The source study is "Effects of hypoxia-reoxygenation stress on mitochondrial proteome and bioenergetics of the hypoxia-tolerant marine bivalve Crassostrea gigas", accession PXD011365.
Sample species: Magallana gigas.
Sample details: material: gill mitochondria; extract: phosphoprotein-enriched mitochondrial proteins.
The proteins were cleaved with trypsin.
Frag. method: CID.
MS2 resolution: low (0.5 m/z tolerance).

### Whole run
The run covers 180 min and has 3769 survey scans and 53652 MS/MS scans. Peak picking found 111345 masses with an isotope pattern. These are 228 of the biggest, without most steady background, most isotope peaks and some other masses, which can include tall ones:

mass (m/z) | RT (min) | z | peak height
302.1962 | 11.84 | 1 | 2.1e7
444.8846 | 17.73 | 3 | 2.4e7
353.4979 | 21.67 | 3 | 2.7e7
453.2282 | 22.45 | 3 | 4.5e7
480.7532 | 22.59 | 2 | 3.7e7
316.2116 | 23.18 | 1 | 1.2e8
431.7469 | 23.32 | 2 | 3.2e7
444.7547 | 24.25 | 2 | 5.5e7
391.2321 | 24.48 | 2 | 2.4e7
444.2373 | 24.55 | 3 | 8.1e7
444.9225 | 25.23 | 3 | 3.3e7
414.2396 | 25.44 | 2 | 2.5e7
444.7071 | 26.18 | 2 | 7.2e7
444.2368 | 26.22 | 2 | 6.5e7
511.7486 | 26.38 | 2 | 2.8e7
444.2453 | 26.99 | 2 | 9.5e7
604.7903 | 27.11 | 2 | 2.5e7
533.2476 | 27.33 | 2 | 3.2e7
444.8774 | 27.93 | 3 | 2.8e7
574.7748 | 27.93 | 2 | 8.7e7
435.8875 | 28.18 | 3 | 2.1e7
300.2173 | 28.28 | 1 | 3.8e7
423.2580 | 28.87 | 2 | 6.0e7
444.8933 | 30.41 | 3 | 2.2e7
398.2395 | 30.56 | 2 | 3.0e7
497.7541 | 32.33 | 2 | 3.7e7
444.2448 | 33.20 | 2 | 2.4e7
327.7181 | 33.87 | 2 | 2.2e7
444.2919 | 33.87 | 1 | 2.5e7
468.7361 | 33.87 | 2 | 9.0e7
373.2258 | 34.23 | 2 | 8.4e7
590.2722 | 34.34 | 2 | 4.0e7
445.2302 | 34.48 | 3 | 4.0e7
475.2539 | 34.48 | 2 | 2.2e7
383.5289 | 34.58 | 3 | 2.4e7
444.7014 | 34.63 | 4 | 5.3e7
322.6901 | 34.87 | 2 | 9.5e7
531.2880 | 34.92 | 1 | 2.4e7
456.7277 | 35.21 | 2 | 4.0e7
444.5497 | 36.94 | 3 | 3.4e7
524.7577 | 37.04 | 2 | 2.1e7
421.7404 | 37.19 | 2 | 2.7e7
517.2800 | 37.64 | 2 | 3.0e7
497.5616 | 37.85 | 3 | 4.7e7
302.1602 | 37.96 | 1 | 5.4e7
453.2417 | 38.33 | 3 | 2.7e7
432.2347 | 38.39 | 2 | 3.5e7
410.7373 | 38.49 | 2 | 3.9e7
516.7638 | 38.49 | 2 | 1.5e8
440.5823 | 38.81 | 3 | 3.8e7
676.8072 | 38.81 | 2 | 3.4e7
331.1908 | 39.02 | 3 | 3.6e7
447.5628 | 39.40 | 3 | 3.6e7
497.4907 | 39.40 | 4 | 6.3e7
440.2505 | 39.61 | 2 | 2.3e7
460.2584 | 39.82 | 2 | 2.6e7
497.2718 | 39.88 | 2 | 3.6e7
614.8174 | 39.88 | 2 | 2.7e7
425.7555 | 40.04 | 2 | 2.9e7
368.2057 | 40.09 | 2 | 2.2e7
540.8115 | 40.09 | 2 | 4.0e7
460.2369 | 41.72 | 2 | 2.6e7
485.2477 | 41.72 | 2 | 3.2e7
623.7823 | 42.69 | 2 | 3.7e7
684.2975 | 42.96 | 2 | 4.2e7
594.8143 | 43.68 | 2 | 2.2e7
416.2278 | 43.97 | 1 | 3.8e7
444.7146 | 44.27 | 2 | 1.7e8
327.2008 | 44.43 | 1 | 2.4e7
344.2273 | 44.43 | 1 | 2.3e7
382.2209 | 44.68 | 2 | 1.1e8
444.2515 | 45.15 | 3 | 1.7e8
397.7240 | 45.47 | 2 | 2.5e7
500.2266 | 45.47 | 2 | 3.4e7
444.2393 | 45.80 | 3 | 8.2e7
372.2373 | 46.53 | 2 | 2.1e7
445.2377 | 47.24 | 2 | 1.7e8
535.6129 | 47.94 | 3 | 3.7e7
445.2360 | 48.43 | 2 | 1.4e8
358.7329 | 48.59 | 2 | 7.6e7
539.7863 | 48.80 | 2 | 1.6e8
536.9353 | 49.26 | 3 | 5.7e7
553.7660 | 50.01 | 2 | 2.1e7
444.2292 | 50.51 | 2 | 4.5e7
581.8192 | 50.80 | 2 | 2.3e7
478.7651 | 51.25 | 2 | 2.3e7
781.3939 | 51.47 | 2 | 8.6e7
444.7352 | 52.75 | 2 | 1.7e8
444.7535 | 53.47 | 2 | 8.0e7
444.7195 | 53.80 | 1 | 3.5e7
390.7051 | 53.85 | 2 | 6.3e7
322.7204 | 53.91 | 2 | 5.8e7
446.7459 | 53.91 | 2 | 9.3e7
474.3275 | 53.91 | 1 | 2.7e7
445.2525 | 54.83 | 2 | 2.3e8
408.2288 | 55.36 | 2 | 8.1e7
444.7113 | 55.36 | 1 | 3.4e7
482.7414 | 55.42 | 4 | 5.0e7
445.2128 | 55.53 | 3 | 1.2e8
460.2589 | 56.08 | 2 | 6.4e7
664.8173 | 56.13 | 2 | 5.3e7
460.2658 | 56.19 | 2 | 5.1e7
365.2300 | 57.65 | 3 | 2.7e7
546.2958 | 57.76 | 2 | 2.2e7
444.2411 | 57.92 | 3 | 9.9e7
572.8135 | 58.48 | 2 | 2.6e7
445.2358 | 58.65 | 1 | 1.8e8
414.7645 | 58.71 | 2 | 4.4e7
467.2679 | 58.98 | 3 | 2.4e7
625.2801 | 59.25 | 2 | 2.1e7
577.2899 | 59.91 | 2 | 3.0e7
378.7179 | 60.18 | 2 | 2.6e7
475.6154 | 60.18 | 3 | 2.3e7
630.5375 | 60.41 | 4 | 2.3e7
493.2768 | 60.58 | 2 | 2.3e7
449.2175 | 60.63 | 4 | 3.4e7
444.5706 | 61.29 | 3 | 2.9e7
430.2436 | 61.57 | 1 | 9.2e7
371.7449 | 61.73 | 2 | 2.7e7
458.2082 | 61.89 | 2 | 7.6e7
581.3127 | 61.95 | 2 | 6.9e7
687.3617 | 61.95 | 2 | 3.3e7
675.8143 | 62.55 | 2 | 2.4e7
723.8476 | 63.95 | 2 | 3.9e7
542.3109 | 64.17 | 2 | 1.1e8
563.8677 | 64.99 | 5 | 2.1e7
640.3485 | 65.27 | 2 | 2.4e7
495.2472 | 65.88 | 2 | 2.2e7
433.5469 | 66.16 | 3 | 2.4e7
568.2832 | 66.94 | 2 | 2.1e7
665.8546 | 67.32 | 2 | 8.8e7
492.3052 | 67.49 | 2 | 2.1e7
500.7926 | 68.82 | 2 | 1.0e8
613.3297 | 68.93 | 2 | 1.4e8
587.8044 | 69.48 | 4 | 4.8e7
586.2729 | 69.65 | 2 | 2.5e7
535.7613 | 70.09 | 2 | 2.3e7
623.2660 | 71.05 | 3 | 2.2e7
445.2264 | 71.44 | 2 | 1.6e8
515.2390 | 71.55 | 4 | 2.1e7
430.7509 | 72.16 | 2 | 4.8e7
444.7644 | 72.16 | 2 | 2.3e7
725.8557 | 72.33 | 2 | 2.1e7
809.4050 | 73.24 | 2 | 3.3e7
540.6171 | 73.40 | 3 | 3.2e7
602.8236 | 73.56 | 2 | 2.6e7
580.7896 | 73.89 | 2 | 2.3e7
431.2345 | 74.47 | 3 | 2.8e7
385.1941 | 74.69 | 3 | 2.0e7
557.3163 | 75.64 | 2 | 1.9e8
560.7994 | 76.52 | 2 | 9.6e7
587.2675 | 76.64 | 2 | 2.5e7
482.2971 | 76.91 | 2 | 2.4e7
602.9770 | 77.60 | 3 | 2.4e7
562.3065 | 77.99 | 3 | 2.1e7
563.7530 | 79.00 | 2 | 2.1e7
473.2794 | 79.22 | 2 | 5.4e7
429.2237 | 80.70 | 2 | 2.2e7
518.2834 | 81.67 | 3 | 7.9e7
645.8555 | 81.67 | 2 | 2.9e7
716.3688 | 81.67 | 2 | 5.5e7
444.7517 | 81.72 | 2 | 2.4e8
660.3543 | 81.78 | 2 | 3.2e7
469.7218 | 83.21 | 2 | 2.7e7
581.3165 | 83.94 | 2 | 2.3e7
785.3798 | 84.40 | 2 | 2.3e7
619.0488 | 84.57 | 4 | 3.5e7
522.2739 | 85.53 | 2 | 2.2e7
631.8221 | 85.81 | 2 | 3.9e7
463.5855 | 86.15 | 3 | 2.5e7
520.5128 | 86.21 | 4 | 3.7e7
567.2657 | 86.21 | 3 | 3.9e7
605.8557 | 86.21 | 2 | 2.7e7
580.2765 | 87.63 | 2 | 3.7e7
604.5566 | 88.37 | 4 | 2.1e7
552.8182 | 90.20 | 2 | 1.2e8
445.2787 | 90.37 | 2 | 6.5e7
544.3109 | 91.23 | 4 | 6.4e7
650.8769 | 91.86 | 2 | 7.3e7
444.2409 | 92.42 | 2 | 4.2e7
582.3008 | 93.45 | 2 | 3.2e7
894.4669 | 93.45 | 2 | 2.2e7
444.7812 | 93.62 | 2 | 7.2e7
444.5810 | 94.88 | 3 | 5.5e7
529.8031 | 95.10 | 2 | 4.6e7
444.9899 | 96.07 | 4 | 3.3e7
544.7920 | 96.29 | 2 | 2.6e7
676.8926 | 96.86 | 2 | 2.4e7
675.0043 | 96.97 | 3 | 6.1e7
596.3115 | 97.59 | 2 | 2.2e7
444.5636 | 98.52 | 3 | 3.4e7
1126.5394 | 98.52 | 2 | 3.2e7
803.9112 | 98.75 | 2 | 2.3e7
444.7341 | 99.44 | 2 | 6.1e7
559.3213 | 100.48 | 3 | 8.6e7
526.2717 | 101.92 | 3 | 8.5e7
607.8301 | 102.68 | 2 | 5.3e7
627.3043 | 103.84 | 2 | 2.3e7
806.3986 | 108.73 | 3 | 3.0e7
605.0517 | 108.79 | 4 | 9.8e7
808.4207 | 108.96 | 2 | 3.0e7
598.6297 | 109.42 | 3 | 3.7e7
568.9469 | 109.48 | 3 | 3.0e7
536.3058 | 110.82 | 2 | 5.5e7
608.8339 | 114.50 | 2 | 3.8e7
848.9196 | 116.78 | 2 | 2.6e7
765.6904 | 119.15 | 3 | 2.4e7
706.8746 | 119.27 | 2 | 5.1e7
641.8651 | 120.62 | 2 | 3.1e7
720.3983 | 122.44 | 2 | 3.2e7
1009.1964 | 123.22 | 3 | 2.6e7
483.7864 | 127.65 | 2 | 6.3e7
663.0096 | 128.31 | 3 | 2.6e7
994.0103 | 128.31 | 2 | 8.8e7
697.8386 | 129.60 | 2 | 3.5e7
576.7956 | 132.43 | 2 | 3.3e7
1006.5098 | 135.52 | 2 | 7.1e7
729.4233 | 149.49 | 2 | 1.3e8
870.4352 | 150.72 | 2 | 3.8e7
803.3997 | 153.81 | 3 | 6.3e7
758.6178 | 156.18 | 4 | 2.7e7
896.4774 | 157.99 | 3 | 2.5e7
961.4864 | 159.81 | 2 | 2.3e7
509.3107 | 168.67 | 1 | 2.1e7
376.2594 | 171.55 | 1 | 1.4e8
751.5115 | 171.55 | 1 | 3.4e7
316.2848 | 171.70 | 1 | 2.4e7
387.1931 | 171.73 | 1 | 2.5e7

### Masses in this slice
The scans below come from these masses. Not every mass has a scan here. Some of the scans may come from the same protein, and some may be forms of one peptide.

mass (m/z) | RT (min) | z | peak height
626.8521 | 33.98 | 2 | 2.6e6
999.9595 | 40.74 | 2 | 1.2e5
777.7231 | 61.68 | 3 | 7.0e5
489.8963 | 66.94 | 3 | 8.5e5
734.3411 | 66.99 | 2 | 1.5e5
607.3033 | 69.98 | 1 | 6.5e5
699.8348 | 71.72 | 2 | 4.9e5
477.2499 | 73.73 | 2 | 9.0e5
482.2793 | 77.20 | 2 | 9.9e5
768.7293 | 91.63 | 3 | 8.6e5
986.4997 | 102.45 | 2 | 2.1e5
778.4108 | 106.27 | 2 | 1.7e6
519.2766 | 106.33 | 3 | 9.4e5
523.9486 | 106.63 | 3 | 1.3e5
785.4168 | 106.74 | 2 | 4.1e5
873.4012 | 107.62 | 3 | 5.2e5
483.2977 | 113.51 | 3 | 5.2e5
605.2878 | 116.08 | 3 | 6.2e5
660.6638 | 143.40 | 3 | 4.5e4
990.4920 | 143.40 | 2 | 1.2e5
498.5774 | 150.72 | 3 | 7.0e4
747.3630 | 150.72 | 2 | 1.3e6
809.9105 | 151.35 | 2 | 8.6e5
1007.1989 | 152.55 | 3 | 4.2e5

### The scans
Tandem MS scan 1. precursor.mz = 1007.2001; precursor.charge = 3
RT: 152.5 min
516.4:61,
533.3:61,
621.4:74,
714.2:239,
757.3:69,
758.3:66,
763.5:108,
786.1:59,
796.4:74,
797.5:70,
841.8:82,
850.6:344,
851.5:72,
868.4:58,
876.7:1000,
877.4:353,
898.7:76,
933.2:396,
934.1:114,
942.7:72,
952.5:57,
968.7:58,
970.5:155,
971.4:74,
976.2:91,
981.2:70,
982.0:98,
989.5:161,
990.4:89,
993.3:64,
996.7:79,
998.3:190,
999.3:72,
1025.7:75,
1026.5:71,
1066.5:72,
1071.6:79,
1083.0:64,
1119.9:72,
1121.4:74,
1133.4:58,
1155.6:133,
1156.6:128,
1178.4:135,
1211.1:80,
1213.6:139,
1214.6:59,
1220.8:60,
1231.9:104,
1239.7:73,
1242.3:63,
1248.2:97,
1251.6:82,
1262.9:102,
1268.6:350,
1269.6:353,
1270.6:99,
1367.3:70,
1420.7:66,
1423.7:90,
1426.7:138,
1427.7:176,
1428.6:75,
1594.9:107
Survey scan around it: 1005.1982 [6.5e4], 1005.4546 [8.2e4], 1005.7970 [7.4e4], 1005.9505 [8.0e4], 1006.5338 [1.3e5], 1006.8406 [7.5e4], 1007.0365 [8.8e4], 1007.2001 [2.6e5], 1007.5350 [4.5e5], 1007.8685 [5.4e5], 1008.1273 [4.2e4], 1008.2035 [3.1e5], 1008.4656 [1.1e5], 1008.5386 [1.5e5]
Suggested sequence: ALVEIQTTLGELPEVPVEEINNDDILR
Chance of being right: 90%
Alternative assignments: -
Peaks accounted for: {"516.4": "y4", "1426.7": "y12", "714.2": "y12^2+", "763.5": "y13^2+", "876.7": "y15^2+", "933.2": "y16^2+", "1133.4": "y20^2+", "1155.6": "b11", "1268.6": "b12", "1423.7": "b26^2+", "1213.6": "y10-NH3", "952.5": "b9-NH3", "1251.6": "b12-NH3", "1214.6": "y10-NH3 iso1"}

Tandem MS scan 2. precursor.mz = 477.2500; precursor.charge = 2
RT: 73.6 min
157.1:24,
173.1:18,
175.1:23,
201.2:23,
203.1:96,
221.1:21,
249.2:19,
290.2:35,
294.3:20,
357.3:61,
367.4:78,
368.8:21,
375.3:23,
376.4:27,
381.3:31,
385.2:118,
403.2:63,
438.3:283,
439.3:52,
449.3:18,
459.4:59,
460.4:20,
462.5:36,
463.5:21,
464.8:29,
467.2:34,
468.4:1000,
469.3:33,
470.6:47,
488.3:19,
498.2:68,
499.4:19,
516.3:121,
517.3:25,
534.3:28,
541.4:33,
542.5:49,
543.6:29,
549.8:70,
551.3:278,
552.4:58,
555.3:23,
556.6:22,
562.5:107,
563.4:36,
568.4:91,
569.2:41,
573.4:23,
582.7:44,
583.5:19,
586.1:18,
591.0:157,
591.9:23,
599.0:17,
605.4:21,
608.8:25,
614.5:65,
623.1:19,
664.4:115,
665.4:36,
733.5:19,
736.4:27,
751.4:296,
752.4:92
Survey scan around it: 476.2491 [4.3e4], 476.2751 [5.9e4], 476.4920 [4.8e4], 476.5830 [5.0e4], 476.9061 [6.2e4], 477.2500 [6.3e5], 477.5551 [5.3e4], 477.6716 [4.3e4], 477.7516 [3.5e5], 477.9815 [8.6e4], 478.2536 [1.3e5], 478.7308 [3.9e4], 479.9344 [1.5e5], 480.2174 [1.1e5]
Suggested sequence: SDSLIGSFK
Chance of being right: 99%
Alternative assignments: -
Peaks accounted for: {"294.3": "y2", "381.3": "y3", "438.3": "y4", "551.3": "y5", "664.4": "y6", "751.4": "y7", "203.1": "b2", "290.2": "b3", "403.2": "b4", "516.3": "b5", "534.3": "y5-NH3", "385.2": "b4-H2O", "498.2": "b5-H2O", "555.3": "b6-H2O", "175.1": "a2", "468.4": "parent-H2O^2+", "439.3": "y4 iso1", "499.4": "b5-H2O iso1", "517.3": "b5 iso1", "552.4": "y5 iso1", "665.4": "y6 iso1", "752.4": "y7 iso1"}

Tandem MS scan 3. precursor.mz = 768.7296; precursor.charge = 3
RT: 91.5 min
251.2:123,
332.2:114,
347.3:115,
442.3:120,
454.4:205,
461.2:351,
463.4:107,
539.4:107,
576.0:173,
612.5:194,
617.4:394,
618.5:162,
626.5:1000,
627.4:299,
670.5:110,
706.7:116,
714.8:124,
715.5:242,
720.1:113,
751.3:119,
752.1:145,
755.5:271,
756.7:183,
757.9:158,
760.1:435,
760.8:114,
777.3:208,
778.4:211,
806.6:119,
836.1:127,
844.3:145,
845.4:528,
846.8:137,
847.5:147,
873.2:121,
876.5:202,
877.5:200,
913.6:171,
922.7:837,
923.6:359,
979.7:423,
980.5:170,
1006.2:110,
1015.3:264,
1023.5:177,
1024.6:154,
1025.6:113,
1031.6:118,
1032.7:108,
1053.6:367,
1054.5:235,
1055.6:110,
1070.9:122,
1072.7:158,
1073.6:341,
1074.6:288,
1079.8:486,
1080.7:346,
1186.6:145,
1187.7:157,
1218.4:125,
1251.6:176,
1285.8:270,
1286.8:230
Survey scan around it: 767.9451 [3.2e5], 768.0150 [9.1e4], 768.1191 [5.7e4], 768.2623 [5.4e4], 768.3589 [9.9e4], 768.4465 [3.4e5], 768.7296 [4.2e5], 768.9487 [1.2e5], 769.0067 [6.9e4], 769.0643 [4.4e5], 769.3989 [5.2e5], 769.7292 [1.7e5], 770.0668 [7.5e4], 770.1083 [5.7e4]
Suggested sequence: KVIISAPSADAPMFVC[+57.0215]GVNAEK
Chance of being right: 99%
Alternative assignments: -
Peaks accounted for: {"347.3": "y3", "461.2": "y4", "617.4": "y6", "777.3": "y7", "876.5": "y8", "1023.5": "y9", "1251.6": "y11", "626.5": "y11^2+", "846.8": "y16^2+", "454.4": "b4", "612.5": "b6", "1053.6": "b11", "576.0": "b12^2+", "873.2": "b17^2+", "922.7": "b18^2+", "979.7": "b19^2+", "1015.3": "b20^2+", "1079.8": "b21^2+", "913.6": "b18-H2O^2+", "1006.2": "b20-H2O^2+", "618.5": "y6 iso1", "1054.5": "b11 iso1"}

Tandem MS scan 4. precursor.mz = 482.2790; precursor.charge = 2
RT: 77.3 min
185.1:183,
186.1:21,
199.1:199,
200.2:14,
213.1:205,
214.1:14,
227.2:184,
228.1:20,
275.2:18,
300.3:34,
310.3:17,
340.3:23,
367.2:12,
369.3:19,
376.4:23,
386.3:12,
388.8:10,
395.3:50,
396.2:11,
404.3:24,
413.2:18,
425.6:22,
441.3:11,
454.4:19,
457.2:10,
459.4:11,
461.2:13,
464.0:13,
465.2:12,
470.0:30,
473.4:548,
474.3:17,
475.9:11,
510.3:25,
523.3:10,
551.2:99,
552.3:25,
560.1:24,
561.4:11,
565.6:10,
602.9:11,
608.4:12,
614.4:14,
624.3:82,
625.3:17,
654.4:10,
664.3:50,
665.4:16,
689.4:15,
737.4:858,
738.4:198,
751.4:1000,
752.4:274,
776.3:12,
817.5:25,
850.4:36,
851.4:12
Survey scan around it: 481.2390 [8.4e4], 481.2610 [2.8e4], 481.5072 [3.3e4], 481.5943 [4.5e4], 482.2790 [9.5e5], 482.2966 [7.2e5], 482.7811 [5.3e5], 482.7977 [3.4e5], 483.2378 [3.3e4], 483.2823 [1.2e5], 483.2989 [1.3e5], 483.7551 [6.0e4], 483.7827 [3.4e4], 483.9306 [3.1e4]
Suggested sequence: LVSLFEQK
Chance of being right: 99%
Alternative assignments: -
Peaks accounted for: {"404.3": "y3", "551.2": "y4", "664.3": "y5", "751.4": "y6", "376.4": "y6^2+", "850.4": "y7", "425.6": "y7^2+", "213.1": "b2", "300.3": "b3", "560.1": "b5", "817.5": "b7", "395.3": "b4-H2O", "185.1": "a2", "473.4": "parent-H2O^2+", "396.2": "b4-H2O iso1", "552.3": "y4 iso1", "665.4": "y5 iso1", "752.4": "y6 iso1", "851.4": "y7 iso1"}

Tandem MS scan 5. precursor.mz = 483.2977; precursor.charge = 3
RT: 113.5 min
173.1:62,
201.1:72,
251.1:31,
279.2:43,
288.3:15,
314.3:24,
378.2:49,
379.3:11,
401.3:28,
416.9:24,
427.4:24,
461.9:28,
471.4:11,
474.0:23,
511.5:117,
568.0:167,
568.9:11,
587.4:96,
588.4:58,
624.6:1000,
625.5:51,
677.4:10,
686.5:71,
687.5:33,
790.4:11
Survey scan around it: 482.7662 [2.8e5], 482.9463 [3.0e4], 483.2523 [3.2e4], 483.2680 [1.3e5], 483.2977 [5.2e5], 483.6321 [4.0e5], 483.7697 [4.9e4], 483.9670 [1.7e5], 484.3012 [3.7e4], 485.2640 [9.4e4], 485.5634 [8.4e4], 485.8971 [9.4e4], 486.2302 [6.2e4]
Suggested sequence: SLLLVHPTLWLR
Chance of being right: 99%
Alternative assignments: -
Peaks accounted for: {"288.3": "y2", "587.4": "y4", "461.9": "y7^2+", "511.5": "y8^2+", "568.0": "y9^2+", "624.6": "y10^2+", "416.9": "y10^3+", "201.1": "b2", "314.3": "b3", "427.4": "b4", "173.1": "a2"}

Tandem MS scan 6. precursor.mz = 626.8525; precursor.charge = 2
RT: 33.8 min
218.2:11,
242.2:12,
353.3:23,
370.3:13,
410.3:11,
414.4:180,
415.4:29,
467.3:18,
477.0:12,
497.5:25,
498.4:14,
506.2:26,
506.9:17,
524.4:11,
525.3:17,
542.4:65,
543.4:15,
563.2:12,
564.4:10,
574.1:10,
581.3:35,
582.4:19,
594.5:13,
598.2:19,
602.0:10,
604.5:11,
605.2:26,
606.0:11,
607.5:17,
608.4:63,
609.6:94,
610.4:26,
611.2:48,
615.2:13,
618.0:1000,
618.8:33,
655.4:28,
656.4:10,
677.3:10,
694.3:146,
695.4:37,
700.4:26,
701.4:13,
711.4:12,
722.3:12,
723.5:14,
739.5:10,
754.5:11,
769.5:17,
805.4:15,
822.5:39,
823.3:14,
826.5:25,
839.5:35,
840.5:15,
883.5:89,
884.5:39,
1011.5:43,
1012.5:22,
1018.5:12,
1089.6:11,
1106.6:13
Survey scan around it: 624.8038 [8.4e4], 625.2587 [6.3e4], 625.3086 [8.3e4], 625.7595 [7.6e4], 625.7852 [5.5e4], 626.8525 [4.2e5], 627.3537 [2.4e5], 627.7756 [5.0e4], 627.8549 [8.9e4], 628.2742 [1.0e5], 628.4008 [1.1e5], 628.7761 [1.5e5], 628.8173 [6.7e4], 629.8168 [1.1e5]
Suggested sequence: QLQGGNIQPVAK
Chance of being right: 99%
Alternative assignments: -
Peaks accounted for: {"414.4": "y4", "542.4": "y5", "655.4": "y6", "826.5": "y8", "883.5": "y9", "1011.5": "y10", "506.2": "y10^2+", "839.5": "b8", "353.3": "b3-NH3", "581.3": "b6-NH3", "694.3": "b7-NH3", "822.5": "b8-NH3", "618.0": "parent-H2O^2+", "415.4": "y4 iso1", "543.4": "y5 iso1", "656.4": "y6 iso1", "695.4": "b7-NH3 iso1", "823.3": "b8-NH3 iso1", "840.5": "b8 iso1", "884.5": "y9 iso1", "1012.5": "y10 iso1"}

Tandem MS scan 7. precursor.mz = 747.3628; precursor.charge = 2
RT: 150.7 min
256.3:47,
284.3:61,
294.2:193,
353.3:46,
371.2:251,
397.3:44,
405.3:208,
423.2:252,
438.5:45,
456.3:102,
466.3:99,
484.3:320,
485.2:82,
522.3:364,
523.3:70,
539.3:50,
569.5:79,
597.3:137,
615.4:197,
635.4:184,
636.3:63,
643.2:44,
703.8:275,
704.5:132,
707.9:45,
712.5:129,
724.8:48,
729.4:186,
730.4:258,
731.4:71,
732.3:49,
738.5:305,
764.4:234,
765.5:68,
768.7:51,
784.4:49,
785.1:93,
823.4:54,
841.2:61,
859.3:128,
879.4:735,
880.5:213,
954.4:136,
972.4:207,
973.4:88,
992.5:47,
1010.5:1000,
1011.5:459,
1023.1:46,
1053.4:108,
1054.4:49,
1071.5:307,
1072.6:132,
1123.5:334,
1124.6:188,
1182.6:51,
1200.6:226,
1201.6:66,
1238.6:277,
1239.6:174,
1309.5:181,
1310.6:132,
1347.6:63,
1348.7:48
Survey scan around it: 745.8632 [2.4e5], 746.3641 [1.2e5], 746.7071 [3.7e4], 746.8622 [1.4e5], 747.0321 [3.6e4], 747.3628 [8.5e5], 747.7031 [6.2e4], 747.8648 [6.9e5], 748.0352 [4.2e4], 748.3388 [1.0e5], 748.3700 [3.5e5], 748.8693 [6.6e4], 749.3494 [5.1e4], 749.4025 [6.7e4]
Suggested sequence: SPADLMDELVEFK
Chance of being right: 99%
Alternative assignments: -
Peaks accounted for: {"294.2": "y2", "423.2": "y3", "522.3": "y4", "635.4": "y5", "764.4": "y6", "879.4": "y7", "1010.5": "y8", "1123.5": "y9", "1238.6": "y10", "1309.5": "y11", "703.8": "y12^2+", "256.3": "b3", "371.2": "b4", "484.3": "b5", "615.4": "b6", "730.4": "b7", "859.3": "b8", "972.4": "b9", "1071.5": "b10", "1200.6": "b11", "1347.6": "b12", "405.3": "y3-H2O", "992.5": "y8-H2O", "353.3": "b4-H2O", "466.3": "b5-H2O", "597.3": "b6-H2O", "954.4": "b9-H2O", "1053.4": "b10-H2O", "1182.6": "b11-H2O", "456.3": "a5", "738.5": "parent-H2O^2+", "485.2": "b5 iso1", "523.3": "y4 iso1", "636.3": "y5 iso1", "731.4": "b7 iso1", "765.5": "y6 iso1", "880.5": "y7 iso1", "973.4": "b9 iso1", "1011.5": "y8 iso1", "1054.4": "b10-H2O iso1", "1072.6": "b10 iso1", "1124.6": "y9 iso1", "1201.6": "b11 iso1", "1239.6": "y10 iso1", "1310.6": "y11 iso1", "1348.7": "b12 iso1"}

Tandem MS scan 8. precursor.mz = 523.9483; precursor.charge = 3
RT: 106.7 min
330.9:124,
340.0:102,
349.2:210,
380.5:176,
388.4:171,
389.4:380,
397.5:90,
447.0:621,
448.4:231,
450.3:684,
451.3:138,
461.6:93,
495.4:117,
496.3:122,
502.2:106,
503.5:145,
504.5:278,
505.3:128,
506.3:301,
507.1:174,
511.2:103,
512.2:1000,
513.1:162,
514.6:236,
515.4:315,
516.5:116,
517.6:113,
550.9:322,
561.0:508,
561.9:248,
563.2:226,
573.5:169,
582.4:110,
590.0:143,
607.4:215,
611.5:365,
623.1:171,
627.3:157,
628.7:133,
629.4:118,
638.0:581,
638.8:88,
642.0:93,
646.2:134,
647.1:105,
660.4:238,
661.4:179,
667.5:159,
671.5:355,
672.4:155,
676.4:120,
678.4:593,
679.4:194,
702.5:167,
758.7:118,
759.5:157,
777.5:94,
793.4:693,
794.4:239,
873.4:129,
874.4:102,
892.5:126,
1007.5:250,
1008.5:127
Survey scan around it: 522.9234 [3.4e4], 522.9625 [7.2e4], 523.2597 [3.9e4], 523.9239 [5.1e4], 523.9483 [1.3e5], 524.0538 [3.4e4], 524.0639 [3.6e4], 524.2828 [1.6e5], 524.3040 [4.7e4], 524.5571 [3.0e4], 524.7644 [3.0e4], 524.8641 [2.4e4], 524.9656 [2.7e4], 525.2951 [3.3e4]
Suggested sequence: VPVPDVSVVDLTC[+71.0371]R
Chance of being right: 75%
Alternative assignments: -
Peaks accounted for: {"349.2": "y2", "450.3": "y3", "563.2": "y4", "678.4": "y5", "777.5": "y6", "389.4": "y6^2+", "638.0": "y11^2+", "607.4": "b6", "793.4": "b8", "397.5": "b8^2+", "892.5": "b9", "447.0": "b9^2+", "1007.5": "b10", "504.5": "b10^2+", "561.0": "b11^2+", "611.5": "b12^2+", "451.3": "y3 iso1", "679.4": "y5 iso1", "794.4": "b8 iso1", "1008.5": "b10 iso1"}

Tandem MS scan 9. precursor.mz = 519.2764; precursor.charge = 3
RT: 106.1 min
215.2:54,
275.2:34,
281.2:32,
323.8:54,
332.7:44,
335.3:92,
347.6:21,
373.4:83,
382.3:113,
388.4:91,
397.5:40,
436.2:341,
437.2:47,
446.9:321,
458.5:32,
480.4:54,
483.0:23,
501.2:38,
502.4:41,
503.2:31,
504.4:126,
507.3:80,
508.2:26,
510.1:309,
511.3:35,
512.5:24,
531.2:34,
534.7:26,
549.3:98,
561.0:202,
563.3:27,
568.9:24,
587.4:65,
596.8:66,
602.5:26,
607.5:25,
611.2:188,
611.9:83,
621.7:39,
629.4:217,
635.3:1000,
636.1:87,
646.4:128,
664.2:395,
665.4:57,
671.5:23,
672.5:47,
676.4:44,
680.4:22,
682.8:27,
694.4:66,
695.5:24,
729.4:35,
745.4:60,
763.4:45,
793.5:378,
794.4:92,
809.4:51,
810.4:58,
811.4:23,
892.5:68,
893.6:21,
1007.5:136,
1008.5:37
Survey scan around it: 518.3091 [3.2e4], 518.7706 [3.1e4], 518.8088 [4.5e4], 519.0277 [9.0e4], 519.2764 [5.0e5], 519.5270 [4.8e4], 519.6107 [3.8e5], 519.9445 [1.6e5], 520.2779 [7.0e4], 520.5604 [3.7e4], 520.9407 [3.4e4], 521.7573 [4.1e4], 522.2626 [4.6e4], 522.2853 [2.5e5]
Suggested sequence: VPVPDVSVVDLTC[+57.0215]R
Chance of being right: 99%
Alternative assignments: -
Peaks accounted for: {"335.3": "y2", "436.2": "y3", "549.3": "y4", "664.2": "y5", "332.7": "y5^2+", "763.4": "y6", "382.3": "y6^2+", "680.4": "y12^2+", "694.4": "b7", "793.5": "b8", "892.5": "b9", "446.9": "b9^2+", "1007.5": "b10", "504.4": "b10^2+", "561.0": "b11^2+", "611.2": "b12^2+", "531.2": "y4-H2O", "646.4": "y5-H2O", "745.4": "y6-H2O", "676.4": "b7-H2O", "388.4": "b8-H2O^2+", "437.2": "y3 iso1", "665.4": "y5 iso1", "695.5": "b7 iso1", "794.4": "b8 iso1", "893.6": "b9 iso1", "1008.5": "b10 iso1"}

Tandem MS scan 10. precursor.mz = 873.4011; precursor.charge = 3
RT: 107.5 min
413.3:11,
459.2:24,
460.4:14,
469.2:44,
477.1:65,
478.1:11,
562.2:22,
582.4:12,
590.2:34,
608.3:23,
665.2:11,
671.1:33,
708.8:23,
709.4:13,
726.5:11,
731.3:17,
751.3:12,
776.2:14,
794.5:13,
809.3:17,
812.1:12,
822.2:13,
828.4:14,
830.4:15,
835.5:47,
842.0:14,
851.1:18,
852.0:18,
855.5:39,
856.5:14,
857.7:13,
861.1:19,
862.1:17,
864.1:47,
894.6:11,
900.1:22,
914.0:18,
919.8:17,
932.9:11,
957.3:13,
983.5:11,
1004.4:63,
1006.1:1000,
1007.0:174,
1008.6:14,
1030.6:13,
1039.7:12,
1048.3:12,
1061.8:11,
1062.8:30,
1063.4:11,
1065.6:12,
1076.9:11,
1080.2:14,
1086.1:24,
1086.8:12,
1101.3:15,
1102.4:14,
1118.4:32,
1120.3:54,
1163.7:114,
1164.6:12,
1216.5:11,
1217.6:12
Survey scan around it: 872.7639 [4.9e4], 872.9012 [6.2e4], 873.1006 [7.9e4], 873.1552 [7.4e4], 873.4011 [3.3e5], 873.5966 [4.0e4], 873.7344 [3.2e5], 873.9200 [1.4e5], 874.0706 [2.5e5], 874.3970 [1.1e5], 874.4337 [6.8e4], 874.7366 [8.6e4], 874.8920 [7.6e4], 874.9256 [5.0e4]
Suggested sequence: EYSDLPDEYDDLNLGKGEGVAYR
Chance of being right: 90%
Alternative assignments: -
Peaks accounted for: {"835.5": "y15^2+", "900.1": "y16^2+", "1006.1": "y18^2+", "671.1": "y18^3+", "1062.8": "y19^2+", "708.8": "y19^3+", "1120.3": "y20^2+", "608.3": "b5", "477.1": "b4-H2O", "590.2": "b5-H2O", "1163.7": "y11 or y21^2+", "478.1": "b4-H2O iso1"}

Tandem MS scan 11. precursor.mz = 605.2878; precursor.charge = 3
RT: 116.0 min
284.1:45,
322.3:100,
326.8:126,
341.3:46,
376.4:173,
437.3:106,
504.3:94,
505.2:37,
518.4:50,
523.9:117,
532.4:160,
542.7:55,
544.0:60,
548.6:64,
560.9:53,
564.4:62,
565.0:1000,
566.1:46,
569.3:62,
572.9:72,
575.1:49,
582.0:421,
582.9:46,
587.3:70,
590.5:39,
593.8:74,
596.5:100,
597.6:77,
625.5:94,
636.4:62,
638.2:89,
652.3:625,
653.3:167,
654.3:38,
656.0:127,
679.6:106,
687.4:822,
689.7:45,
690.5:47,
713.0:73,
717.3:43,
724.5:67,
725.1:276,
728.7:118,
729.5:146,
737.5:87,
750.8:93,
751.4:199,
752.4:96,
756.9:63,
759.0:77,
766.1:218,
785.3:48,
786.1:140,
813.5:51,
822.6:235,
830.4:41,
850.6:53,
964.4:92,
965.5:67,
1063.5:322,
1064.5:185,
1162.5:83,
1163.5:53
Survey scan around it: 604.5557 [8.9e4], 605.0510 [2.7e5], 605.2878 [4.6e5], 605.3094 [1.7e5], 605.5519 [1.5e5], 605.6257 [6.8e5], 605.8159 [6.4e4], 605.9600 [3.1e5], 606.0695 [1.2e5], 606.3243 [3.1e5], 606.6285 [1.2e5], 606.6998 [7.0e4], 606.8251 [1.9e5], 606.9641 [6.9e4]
Suggested sequence: GILGYTEDDVVSQDFR
Chance of being right: 90%
Alternative assignments: -
Peaks accounted for: {"322.3": "y2", "437.3": "y3", "652.3": "y5", "326.8": "y5^2+", "751.4": "y6", "376.4": "y6^2+", "850.6": "y7", "656.0": "y11^2+", "737.5": "y12^2+", "766.1": "y13^2+", "822.6": "y14^2+", "341.3": "b4", "504.3": "b5", "964.4": "b9", "1063.5": "b10", "1162.5": "b11", "582.0": "b11^2+", "625.5": "b12^2+", "596.5": "y10-H2O^2+", "756.9": "y13-H2O^2+", "587.3": "b6-H2O", "572.9": "b11-H2O^2+", "505.2": "b5 iso1", "653.3": "y5 iso1", "752.4": "y6 iso1", "1064.5": "b10 iso1", "1163.5": "b11 iso1"}

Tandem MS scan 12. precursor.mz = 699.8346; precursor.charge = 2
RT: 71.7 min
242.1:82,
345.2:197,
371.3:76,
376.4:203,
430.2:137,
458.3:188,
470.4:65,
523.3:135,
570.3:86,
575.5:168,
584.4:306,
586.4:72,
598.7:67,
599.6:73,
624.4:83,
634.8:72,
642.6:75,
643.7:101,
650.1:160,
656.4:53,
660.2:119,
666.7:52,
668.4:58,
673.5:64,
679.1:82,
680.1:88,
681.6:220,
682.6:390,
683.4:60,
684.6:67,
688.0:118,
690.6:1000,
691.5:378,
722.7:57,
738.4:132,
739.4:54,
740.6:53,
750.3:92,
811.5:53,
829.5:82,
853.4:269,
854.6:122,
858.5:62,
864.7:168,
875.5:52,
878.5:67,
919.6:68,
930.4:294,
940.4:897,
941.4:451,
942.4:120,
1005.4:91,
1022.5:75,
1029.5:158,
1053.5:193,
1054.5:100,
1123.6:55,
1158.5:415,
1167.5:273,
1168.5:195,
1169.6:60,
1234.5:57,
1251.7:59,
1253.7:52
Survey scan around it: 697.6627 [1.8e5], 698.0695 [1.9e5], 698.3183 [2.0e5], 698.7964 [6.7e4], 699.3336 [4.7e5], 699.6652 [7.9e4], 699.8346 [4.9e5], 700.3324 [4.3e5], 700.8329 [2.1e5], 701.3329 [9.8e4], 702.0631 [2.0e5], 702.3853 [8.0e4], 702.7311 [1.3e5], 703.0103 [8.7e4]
Suggested sequence: VMNLSDNTFTQK with an M+1 precursor
Chance of being right: 90%
Alternative assignments: -
Peaks accounted for: {"376.4": "y3", "523.3": "y4", "624.4": "y5", "738.4": "y6", "853.4": "y7", "940.4": "y8", "1053.5": "y9", "1167.5": "y10", "584.4": "y10^2+", "650.1": "y11^2+", "345.2": "b3", "458.3": "b4", "875.5": "b8", "1022.5": "b9", "1123.6": "b10", "1251.7": "b11", "575.5": "y10-H2O^2+", "858.5": "b8-NH3", "1005.4": "b9-NH3", "1234.5": "b11-NH3", "430.2": "a4", "690.6": "parent-H2O^2+", "739.4": "y6 iso1", "854.6": "y7 iso1", "941.4": "y8 iso1", "1054.5": "y9 iso1", "1168.5": "y10 iso1"}

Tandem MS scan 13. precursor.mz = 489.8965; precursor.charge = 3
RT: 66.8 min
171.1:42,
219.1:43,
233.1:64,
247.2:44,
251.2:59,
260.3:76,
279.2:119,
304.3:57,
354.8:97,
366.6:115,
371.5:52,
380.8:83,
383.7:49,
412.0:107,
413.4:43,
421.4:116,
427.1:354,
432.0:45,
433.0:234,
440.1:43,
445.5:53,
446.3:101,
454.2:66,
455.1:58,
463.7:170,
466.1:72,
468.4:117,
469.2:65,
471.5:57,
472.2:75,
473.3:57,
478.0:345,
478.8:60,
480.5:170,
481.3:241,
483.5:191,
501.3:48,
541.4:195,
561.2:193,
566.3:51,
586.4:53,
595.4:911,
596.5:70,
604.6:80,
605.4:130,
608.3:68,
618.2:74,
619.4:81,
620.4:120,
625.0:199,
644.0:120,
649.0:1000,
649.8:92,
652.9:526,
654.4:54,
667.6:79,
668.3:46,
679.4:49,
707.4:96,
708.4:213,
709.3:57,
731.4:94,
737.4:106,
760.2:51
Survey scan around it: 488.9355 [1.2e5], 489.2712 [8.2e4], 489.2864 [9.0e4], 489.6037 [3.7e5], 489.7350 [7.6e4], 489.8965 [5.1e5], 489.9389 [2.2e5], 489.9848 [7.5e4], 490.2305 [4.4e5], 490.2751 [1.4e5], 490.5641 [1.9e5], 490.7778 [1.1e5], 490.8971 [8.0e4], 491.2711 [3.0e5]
Suggested sequence: YDSTHGVFN[+0.9840]GEIK
Chance of being right: 98%
Alternative assignments: -
Peaks accounted for: {"260.3": "y2", "446.3": "y4", "561.2": "y5", "708.4": "y6", "354.8": "y6^2+", "433.0": "y8^2+", "501.3": "y9^2+", "595.4": "y11^2+", "652.9": "y12^2+", "279.2": "b2", "760.2": "b7", "380.8": "b7^2+", "644.0": "y12-H2O^2+", "251.2": "a2", "709.3": "y6 iso1"}

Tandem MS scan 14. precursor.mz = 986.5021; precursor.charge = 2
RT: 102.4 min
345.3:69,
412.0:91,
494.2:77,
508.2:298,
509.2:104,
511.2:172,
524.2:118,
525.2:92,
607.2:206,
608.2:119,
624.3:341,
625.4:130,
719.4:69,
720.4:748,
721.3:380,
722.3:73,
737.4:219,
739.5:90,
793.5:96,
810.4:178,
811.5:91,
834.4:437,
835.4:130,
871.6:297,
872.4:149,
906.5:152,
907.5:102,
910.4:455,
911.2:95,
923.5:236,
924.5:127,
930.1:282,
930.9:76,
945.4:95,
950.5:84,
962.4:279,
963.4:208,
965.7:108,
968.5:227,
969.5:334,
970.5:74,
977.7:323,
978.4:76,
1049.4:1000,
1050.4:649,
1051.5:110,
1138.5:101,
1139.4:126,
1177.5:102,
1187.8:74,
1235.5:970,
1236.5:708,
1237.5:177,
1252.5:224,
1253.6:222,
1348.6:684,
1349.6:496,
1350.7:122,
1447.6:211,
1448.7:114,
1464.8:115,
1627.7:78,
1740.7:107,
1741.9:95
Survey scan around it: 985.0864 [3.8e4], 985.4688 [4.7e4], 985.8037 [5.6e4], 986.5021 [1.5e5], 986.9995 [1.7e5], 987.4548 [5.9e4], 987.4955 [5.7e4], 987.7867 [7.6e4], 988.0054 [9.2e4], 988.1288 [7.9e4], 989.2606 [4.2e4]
Suggested sequence: IPANEVLWSQNPDYIGR
Chance of being right: 99%
Alternative assignments: -
Peaks accounted for: {"345.3": "y3", "508.2": "y4", "720.4": "y6", "834.4": "y7", "962.4": "y8", "1049.4": "y9", "1235.5": "y10", "1348.6": "y11", "930.1": "y16^2+", "624.3": "b6", "737.4": "b7", "923.5": "b8", "1138.5": "b10", "1252.5": "b11", "1464.8": "b13", "1627.7": "b14", "1740.7": "b15", "945.4": "y8-NH3", "607.2": "b6-NH3", "719.4": "b7-H2O", "906.5": "b8-NH3", "1447.6": "y12 or b13-NH3", "977.7": "parent-H2O^2+", "509.2": "y4 iso1", "625.4": "b6 iso1", "721.3": "y6 iso1", "835.4": "y7 iso1", "907.5": "b8-NH3 iso1", "924.5": "b8 iso1", "963.4": "y8 iso1", "1050.4": "y9 iso1", "1236.5": "y10 iso1", "1253.6": "b11 iso1", "1741.9": "b15 iso1"}

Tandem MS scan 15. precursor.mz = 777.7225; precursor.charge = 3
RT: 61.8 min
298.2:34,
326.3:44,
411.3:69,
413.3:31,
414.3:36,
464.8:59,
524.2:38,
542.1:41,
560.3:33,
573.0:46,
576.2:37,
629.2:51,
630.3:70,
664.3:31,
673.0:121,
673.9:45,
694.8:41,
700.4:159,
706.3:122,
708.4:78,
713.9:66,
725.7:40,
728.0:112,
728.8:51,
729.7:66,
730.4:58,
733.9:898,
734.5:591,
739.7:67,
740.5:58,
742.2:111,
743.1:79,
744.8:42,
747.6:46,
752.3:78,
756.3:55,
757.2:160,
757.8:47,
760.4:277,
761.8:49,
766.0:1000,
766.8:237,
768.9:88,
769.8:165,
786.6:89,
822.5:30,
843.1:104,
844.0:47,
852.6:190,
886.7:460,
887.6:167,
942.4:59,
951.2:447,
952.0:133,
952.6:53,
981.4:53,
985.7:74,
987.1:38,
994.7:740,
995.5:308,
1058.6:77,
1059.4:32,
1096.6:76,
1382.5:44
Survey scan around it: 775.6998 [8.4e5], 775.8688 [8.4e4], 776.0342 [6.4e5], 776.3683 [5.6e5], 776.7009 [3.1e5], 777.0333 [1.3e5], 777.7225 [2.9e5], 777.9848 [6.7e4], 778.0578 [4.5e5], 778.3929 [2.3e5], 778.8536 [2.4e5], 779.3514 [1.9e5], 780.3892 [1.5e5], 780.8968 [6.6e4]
Suggested sequence: GGTQSESLNLSLTDGNGRPTQAK
Chance of being right: 99%
Alternative assignments: -
Peaks accounted for: {"700.4": "y6", "757.2": "y7", "464.8": "y9^2+", "573.0": "y11^2+", "673.0": "y13^2+", "786.6": "y15^2+", "843.1": "y16^2+", "886.7": "y17^2+", "951.2": "y18^2+", "994.7": "y19^2+", "1058.6": "y20^2+", "706.3": "y20^3+", "560.3": "b6", "760.4": "b8", "733.9": "y21-H2O^3+", "542.1": "b6-H2O", "630.3": "b7-NH3", "742.2": "b8-H2O"}

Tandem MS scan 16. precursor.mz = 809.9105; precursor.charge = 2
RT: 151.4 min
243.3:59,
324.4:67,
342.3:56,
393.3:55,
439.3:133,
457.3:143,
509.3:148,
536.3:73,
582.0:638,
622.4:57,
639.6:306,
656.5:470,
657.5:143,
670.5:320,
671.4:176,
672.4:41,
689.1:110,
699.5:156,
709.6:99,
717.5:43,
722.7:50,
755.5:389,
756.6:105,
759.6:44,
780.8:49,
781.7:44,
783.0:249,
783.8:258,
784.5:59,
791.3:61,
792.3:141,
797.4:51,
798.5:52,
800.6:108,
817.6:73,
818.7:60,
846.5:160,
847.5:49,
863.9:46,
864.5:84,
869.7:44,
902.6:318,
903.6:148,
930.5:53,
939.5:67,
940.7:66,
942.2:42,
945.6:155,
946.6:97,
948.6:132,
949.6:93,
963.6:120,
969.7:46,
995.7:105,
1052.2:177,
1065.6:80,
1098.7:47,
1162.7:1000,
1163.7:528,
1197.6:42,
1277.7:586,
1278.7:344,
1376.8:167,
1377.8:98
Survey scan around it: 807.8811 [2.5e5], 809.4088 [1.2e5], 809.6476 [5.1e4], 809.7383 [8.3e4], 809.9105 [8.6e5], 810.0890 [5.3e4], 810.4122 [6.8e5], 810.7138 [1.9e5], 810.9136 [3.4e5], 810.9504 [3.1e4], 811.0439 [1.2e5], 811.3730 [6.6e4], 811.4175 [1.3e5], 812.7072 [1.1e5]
Suggested sequence: ELVDPYFVFSFAGK
Chance of being right: 99%
Alternative assignments: -
Peaks accounted for: {"509.3": "y5", "656.5": "y6", "755.5": "y7", "902.6": "y8", "1065.6": "y9", "1162.7": "y10", "582.0": "y10^2+", "1277.7": "y11", "639.6": "y11^2+", "1376.8": "y12", "689.1": "y12^2+", "243.3": "b2", "342.3": "b3", "457.3": "b4", "717.5": "b6", "864.5": "b7", "963.6": "b8", "1197.6": "b10", "324.4": "b3-H2O", "439.3": "b4-H2O", "536.3": "b5-H2O", "699.5": "b6-H2O", "846.5": "b7-H2O", "945.6": "b8-H2O", "657.5": "y6 iso1", "756.6": "y7 iso1", "903.6": "y8 iso1", "946.6": "b8-H2O iso1", "1163.7": "y10 iso1", "1278.7": "y11 iso1", "1377.8": "y12 iso1"}

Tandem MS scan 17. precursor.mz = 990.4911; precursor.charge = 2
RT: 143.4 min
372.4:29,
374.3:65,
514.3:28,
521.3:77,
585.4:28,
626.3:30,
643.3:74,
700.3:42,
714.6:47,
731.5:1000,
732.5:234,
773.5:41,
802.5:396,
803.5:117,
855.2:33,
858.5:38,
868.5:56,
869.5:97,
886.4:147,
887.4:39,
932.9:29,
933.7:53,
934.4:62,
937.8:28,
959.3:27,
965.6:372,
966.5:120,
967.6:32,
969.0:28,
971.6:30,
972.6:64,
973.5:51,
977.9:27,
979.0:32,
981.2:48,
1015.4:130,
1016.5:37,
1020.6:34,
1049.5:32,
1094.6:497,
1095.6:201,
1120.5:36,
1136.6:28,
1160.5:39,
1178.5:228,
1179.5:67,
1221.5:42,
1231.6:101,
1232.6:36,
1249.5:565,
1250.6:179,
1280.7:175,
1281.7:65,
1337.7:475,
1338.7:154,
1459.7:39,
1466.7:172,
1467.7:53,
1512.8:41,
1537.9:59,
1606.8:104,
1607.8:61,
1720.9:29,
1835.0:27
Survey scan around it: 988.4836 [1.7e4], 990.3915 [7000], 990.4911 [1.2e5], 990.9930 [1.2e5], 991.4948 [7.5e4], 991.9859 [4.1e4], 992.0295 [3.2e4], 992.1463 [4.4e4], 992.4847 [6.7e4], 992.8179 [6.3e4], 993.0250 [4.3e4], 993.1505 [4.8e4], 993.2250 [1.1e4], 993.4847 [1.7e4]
Suggested sequence: IEEAAEGWEYAPLFNLK
Chance of being right: 99%
Alternative assignments: -
Peaks accounted for: {"374.3": "y3", "521.3": "y4", "731.5": "y6", "802.5": "y7", "965.6": "y8", "1094.6": "y9", "1280.7": "y10", "1337.7": "y11", "1466.7": "y12", "1537.9": "y13", "869.5": "y15^2+", "514.3": "b5", "643.3": "b6", "700.3": "b7", "886.4": "b8", "1015.4": "b9", "1178.5": "b10", "1249.5": "b11", "1459.7": "b13", "1606.8": "b14", "626.3": "b6-NH3", "868.5": "b8-H2O", "1160.5": "b10-H2O", "1231.6": "b11-H2O", "1221.5": "a11", "732.5": "y6 iso1", "803.5": "y7 iso1", "887.4": "b8 iso1", "966.5": "y8 iso1", "1016.5": "b9 iso1", "1095.6": "y9 iso1", "1179.5": "b10 iso1", "1232.6": "b11-H2O iso1", "1250.6": "b11 iso1", "1281.7": "y10 iso1", "1338.7": "y11 iso1", "1467.7": "y12 iso1", "1607.8": "b14 iso1"}

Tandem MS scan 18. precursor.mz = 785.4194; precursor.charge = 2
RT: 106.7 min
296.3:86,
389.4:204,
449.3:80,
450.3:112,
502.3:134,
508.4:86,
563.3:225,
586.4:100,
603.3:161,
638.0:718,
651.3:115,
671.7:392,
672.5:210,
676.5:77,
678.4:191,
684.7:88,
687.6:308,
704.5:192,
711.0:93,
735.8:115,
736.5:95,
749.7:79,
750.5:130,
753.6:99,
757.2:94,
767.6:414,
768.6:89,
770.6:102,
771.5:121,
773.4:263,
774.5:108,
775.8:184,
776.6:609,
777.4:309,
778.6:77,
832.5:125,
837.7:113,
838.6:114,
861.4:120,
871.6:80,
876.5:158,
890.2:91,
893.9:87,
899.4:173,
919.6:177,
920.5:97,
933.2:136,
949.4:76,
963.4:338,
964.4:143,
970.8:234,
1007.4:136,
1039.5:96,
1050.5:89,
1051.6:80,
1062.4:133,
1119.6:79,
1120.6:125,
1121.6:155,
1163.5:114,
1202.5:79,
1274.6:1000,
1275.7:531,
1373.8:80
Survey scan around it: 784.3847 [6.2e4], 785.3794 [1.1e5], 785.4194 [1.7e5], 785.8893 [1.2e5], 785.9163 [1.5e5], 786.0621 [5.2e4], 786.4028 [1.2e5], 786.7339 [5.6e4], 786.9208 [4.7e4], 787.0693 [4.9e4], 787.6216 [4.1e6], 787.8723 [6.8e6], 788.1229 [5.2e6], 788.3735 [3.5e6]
Against scan 9, the neutral mass is about 14.02 Da heavier. Recurring here: scan 9's b10. Shifted by that mass, divided by the ion's charge: scan 9's y3 to 450.3, y4 to 563.3, y5 to 678.4, y12^2+ to 687.6.
Suggested sequence: VPVPDVSVVDLTC[+71.0371]R
Chance of being right: 70%
Alternative assignments: -
Peaks accounted for: {"450.3": "y3", "563.3": "y4", "678.4": "y5", "876.5": "y7", "963.4": "y8", "1062.4": "y9", "1274.6": "y11", "638.0": "y11^2+", "1373.8": "y12", "687.6": "y12^2+", "735.8": "y13^2+", "296.3": "b3", "508.4": "b5", "1007.4": "b10", "1120.6": "b11", "676.5": "b7-H2O", "776.6": "parent-H2O^2+", "964.4": "y8 iso1", "1275.7": "y11 iso1"}

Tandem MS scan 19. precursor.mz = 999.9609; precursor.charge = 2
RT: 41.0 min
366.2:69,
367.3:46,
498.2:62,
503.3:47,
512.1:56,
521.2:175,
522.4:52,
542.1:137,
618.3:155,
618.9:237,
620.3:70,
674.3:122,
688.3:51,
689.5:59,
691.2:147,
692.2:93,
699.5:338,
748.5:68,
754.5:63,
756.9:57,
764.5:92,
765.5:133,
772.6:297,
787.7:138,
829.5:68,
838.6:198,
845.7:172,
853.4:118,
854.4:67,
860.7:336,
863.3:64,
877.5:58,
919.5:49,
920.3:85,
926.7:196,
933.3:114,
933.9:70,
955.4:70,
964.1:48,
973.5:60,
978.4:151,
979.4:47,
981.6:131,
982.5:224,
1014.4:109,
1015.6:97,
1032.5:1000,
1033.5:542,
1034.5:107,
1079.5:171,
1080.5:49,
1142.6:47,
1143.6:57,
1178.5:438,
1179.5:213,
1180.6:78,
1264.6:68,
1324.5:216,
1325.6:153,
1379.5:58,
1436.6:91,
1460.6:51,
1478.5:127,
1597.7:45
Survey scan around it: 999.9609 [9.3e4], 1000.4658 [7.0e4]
Suggested sequence: not identified

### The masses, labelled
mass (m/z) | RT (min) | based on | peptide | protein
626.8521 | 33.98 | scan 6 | QLQGGNIQPVAK | C2 domain-containing protein (A0A8W8J0S9)
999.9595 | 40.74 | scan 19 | unknown | -
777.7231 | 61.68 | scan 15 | GGTQSESLNLSLTDGNGRPTQAK | C2 domain-containing protein (A0A8W8J0S9)
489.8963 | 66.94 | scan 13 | YDSTHGVFN[+0.9840]GEIK | Glyceraldehyde-3-phosphate dehydrogenase (K1Q350)
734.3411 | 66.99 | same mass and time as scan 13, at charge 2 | YDSTHGVFN[+0.9840]GEIK | Glyceraldehyde-3-phosphate dehydrogenase (K1Q350)
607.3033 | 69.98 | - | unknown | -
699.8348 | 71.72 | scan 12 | VMNLSDNTFTQK with an M+1 precursor | Ran-GTPase activating protein 1 C-terminal domain-containing protein (A0A8W8LFC7)
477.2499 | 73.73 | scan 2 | SDSLIGSFK | C2 domain-containing protein (A0A8W8J0S9)
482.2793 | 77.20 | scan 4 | LVSLFEQK | C2 domain-containing protein (A0A8W8J0S9)
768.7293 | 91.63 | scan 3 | KVIISAPSADAPMFVC[+57.0215]GVNAEK | Glyceraldehyde-3-phosphate dehydrogenase (K1Q350)
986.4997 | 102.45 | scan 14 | IPANEVLWSQNPDYIGR | C2 domain-containing protein (A0A8W8J0S9)
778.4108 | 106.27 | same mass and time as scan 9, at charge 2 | VPVPDVSVVDLTC[+57.0215]R | Glyceraldehyde-3-phosphate dehydrogenase (K1Q350)
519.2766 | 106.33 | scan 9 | VPVPDVSVVDLTC[+57.0215]R | Glyceraldehyde-3-phosphate dehydrogenase (K1Q350)
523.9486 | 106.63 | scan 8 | VPVPDVSVVDLTC[+71.0371]R (uncertain) | Glyceraldehyde-3-phosphate dehydrogenase (K1Q350), if the peptide is right
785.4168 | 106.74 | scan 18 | VPVPDVSVVDLTC[+71.0371]R (uncertain) | Glyceraldehyde-3-phosphate dehydrogenase (K1Q350), if the peptide is right
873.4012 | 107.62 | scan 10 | EYSDLPDEYDDLNLGKGEGVAYR | C2 domain-containing protein (A0A8W8J0S9)
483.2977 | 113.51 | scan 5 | SLLLVHPTLWLR | CRAL-TRIO domain-containing protein (A0A8W8P1S2)
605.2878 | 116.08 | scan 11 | GILGYTEDDVVSQDFR | Glyceraldehyde-3-phosphate dehydrogenase (K1Q350)
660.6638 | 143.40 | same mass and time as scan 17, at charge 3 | IEEAAEGWEYAPLFNLK | C2 domain-containing protein (A0A8W8J0S9)
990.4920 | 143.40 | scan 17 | IEEAAEGWEYAPLFNLK | C2 domain-containing protein (A0A8W8J0S9)
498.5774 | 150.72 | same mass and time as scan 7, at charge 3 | SPADLMDELVEFK | C2 domain-containing protein (A0A8W8J0S9)
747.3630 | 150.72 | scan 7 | SPADLMDELVEFK | C2 domain-containing protein (A0A8W8J0S9)
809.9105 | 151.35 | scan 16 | ELVDPYFVFSFAGK | C2 domain-containing protein (A0A8W8J0S9)
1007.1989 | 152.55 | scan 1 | ALVEIQTTLGELPEVPVEEINNDDILR | C2 domain-containing protein (A0A8W8J0S9)

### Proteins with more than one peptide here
- Scans 1, 2, 4, 6, 7, 10, 14, 15, 16 and 17: 10 peptides of C2 domain-containing protein (A0A8W8J0S9, Magallana gigas). These scans cover residues 96-118, 224-235, 267-279, 288-296, 408-421, 582-604, 607-633, 861-877, 1112-1128 and 2013-2020 of its 2135 residues.
- Scans 3, 9, 11 and 13: 4 peptides of Glyceraldehyde-3-phosphate dehydrogenase (CGI_10010974, K1Q350, Magallana gigas). These scans cover residues 47-59, 116-137, 233-246 and 270-285 of its 335 residues. Scans 8 and 18 may belong here too.